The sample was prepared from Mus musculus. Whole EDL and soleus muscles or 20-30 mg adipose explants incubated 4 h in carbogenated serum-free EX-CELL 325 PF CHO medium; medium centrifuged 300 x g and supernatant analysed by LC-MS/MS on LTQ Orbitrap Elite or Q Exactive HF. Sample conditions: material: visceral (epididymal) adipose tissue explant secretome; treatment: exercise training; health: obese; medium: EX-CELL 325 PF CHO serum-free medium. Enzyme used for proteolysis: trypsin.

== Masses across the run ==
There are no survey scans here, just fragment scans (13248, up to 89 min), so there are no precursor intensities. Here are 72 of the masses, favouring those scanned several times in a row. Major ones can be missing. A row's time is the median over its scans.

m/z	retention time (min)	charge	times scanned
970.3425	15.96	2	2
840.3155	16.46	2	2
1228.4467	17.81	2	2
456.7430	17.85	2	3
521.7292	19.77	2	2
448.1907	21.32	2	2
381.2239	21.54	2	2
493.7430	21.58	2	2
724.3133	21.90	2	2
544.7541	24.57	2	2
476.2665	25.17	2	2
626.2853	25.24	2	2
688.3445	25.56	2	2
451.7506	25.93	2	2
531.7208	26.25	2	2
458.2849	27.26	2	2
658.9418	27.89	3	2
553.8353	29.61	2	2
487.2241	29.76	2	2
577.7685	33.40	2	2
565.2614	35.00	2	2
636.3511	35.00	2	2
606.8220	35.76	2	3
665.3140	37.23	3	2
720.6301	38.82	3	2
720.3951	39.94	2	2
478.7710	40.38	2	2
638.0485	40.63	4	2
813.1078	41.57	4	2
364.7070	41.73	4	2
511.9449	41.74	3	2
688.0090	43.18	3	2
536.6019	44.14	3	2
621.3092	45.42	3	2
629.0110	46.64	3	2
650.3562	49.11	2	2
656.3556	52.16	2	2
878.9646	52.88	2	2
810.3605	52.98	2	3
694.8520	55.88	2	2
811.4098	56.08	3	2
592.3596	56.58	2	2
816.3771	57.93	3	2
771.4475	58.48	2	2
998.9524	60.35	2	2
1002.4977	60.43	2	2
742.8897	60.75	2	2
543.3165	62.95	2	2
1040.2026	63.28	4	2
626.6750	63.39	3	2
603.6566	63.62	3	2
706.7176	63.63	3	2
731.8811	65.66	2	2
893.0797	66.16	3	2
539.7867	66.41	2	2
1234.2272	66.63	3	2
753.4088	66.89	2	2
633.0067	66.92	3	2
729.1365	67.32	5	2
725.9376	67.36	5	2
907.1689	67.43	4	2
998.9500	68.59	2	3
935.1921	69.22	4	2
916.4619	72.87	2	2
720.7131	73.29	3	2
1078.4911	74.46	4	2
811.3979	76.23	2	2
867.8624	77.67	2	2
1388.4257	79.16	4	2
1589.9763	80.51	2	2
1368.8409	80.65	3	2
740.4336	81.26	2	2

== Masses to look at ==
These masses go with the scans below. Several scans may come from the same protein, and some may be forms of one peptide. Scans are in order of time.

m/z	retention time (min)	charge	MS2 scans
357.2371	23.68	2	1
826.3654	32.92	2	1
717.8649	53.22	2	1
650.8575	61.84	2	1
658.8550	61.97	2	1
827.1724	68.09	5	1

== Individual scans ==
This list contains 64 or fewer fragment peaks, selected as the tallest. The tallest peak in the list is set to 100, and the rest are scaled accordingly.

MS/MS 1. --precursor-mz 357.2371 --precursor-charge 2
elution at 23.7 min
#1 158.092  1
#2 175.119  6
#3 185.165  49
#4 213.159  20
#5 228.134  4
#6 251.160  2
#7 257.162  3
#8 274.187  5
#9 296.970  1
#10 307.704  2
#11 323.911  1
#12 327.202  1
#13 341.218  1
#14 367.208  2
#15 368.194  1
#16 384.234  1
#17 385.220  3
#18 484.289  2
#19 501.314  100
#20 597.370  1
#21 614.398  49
Proposed sequence: VLGGLVR
Chance of being right: 98%
Ion assignments: y5 (501.314); a2 (185.165); y6 (614.398); b2 (213.159); y1 (175.119); y2 (274.187); int LGG (228.134); y2-NH3 (257.162); y5-NH3 (484.289); y6(2+) (307.704); y5(2+) (251.160); y1-NH3 (158.092); b4 (327.202); int LGGL (341.218); y6-NH3 (597.370)

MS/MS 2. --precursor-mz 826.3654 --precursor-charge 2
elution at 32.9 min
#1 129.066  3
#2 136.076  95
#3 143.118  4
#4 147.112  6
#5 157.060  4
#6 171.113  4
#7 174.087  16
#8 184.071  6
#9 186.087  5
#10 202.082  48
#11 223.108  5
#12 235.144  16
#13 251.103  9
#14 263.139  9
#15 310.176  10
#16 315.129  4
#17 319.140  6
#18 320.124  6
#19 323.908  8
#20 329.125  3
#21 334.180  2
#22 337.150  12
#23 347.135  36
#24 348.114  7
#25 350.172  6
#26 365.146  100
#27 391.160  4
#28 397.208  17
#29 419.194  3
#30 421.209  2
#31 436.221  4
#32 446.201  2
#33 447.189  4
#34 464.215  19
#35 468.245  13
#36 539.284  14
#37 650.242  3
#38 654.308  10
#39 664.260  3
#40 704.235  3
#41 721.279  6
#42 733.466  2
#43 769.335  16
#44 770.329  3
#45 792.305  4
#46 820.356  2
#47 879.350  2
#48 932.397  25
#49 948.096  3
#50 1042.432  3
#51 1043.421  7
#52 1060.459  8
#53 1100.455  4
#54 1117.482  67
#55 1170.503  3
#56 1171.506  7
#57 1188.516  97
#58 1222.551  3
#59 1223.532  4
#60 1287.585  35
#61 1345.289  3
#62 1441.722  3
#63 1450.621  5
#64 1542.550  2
Proposed sequence: NSYVAGQYDDAASYK
Chance of being right: 99%
Ion assignments: b3 (365.146); y11 (1188.516); Imm-Y (136.076); y10 (1117.482); b2 (202.082); b3-H2O (347.135); y12 (1287.585); y8 (932.397); b4 (464.215); y3 (397.208); int YV-CO (235.144); a2 (174.087); y7 (769.335); y5 (539.284); y4 (468.245); a3 (337.150); y6 (654.308); y2 (310.176); int SY (251.103); int YV (263.139); y9 (1060.459); b2-H2O (184.071); int SYV (350.172); y1 (147.112); int SY-CO (223.108); int GQ (186.087); int VA-CO (143.118); b4-NH3 (447.189); int VA (171.113); a4 (436.221); y10-NH3 (1100.455); y11-H2O (1170.503); int AG (129.066); int SYVA (421.209); b4-H2O (446.201)

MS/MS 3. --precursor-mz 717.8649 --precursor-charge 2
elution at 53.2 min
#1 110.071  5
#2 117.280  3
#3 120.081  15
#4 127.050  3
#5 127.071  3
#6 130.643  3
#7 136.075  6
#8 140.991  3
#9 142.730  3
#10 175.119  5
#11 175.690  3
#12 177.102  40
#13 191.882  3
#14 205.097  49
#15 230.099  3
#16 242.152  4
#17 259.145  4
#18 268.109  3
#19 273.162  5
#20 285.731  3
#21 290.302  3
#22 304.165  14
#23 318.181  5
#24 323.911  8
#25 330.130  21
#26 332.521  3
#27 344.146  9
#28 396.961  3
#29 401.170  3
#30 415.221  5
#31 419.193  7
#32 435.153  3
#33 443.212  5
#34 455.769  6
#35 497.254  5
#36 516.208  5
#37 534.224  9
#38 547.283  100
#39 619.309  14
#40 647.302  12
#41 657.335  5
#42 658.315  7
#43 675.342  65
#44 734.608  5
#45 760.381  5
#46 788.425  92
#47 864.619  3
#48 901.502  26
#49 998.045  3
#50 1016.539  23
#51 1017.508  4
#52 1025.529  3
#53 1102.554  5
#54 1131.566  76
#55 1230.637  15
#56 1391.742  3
Proposed sequence: GFVDDIIQPSSTR
Chance of being right: 99%
Ion assignments: y5 (547.283); y7 (788.425); y10 (1131.566); y6 (675.342); b2 (205.097); a2 (177.102); y8 (901.502); y9 (1016.539); int VDD (330.130); Imm-F (120.081); y11 (1230.637); b3 (304.165); a6 (619.309); b6 (647.302); b5 (534.224); int DDI (344.146); y6-NH3 (658.315); b4 (419.193); int VDDI (443.212); b7 (760.381); y1 (175.119); y6-H2O (657.335); b5-H2O (516.208); y2-NH3 (259.145); int IQ (242.152)

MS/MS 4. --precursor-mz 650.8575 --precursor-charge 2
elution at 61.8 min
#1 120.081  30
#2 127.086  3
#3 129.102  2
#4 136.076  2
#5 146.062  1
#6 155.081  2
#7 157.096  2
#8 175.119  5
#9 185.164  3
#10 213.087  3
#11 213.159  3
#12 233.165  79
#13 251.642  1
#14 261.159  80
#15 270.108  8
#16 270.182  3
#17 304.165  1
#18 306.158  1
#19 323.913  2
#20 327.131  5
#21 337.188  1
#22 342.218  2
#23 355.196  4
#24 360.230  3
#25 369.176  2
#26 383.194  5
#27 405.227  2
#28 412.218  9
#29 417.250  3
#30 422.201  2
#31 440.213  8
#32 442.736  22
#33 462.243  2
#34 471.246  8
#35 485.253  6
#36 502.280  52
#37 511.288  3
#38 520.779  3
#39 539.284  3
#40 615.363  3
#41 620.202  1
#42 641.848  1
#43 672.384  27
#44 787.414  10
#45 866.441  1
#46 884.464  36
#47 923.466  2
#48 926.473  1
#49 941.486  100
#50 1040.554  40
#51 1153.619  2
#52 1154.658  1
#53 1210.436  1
Proposed sequence: FLVGPDGIPVMR
Chance of being right: 99%
Ion assignments: y9 (941.486); b2 (261.159); a2 (233.165); y4 (502.280); y10 (1040.554); y8 (884.464); Imm-F (120.081); y6 (672.384); y8(2+) (442.736); y7 (787.414); y9(2+) (471.246); int GPD (270.108); y4-NH3 (485.253); y1 (175.119); int PDGI (383.194); int GPDG (327.131); y5 (615.363); int PD (213.087); y10(2+) (520.779); b4 (417.250); int LV (213.159); int LV-CO (185.164); b3 (360.230); int GP-CO (127.086); int LVG (270.182); int GP (155.081); int VGPD (369.176); y9-H2O(2+) (462.243); int VG (157.096); int VG-CO (129.102); y3 (405.227); y9-H2O (923.466); b3-H2O (342.218); p-H2O(2+) (641.848); y2 (306.158)

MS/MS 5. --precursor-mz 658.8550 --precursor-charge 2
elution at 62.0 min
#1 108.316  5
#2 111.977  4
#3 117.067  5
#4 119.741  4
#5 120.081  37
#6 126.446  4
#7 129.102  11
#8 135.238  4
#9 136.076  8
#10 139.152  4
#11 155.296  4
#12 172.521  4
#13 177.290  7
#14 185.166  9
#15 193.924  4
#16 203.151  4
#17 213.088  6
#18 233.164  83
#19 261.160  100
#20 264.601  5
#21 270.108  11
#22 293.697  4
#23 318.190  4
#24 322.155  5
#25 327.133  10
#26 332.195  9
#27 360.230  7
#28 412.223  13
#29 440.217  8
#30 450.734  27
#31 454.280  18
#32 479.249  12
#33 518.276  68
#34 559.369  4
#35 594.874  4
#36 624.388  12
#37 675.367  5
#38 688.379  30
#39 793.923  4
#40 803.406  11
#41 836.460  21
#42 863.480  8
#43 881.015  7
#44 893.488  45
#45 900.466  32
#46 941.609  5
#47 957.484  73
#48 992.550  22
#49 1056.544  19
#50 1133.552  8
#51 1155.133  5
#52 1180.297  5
Compared with scan 4, this peptide measures about 16.00 Da heavier. Shared peaks include scan 4's b2 and b3. Shifted by that mass: scan 4's y2 to 322.155, y4 to 518.276, y6 to 688.379, y7 to 803.406, y8 to 900.466.
Proposed sequence: FLVGPDGIPVM[+15.9949]R
Chance of being right: 99%
Ion assignments: b2 (261.160); a2 (233.164); y9 (957.484); y4 (518.276); y9-CH4SO (893.488); Imm-F (120.081); y8 (900.466); y6 (688.379); y8(2+) (450.734); y10-CH4SO (992.550); y8-CH4SO (836.460); y10 (1056.544); y4-CH4SO (454.280); y9(2+) (479.249); y7 (803.406); int GPD (270.108); int GPDG (327.133); b3 (360.230); int PD (213.088); y2 (322.155)

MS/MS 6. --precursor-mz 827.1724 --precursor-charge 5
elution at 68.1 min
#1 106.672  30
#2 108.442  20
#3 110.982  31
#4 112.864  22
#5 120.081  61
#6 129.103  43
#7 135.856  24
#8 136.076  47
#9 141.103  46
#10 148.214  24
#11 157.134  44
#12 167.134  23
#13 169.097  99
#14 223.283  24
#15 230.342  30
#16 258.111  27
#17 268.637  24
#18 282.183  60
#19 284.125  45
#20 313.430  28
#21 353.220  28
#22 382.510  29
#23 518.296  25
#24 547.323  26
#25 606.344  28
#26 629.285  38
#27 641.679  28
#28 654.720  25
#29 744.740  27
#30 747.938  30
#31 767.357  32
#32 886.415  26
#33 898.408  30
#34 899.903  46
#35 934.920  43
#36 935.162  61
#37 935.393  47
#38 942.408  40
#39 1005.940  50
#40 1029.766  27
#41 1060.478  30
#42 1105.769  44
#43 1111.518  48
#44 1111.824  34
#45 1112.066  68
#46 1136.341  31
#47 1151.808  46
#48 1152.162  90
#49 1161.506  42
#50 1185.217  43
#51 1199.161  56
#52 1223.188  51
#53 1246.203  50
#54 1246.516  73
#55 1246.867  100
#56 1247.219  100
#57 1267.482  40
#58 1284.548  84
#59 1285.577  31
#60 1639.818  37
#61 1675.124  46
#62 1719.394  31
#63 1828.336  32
Proposed sequence: no confident match

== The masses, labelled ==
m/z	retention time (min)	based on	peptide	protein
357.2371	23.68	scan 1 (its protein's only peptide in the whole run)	VLGGLVR	Pop5 (rests on one peptide)
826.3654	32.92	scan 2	NSYVAGQYDDAASYK	G6pdx
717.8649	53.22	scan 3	GFVDDIIQPSSTR	Pccb
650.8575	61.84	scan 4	FLVGPDGIPVMR	Gpx3 (or a close relative)
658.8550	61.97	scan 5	FLVGPDGIPVM[+15.9949]R	Gpx3 (or a close relative)
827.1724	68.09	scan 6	not assigned	-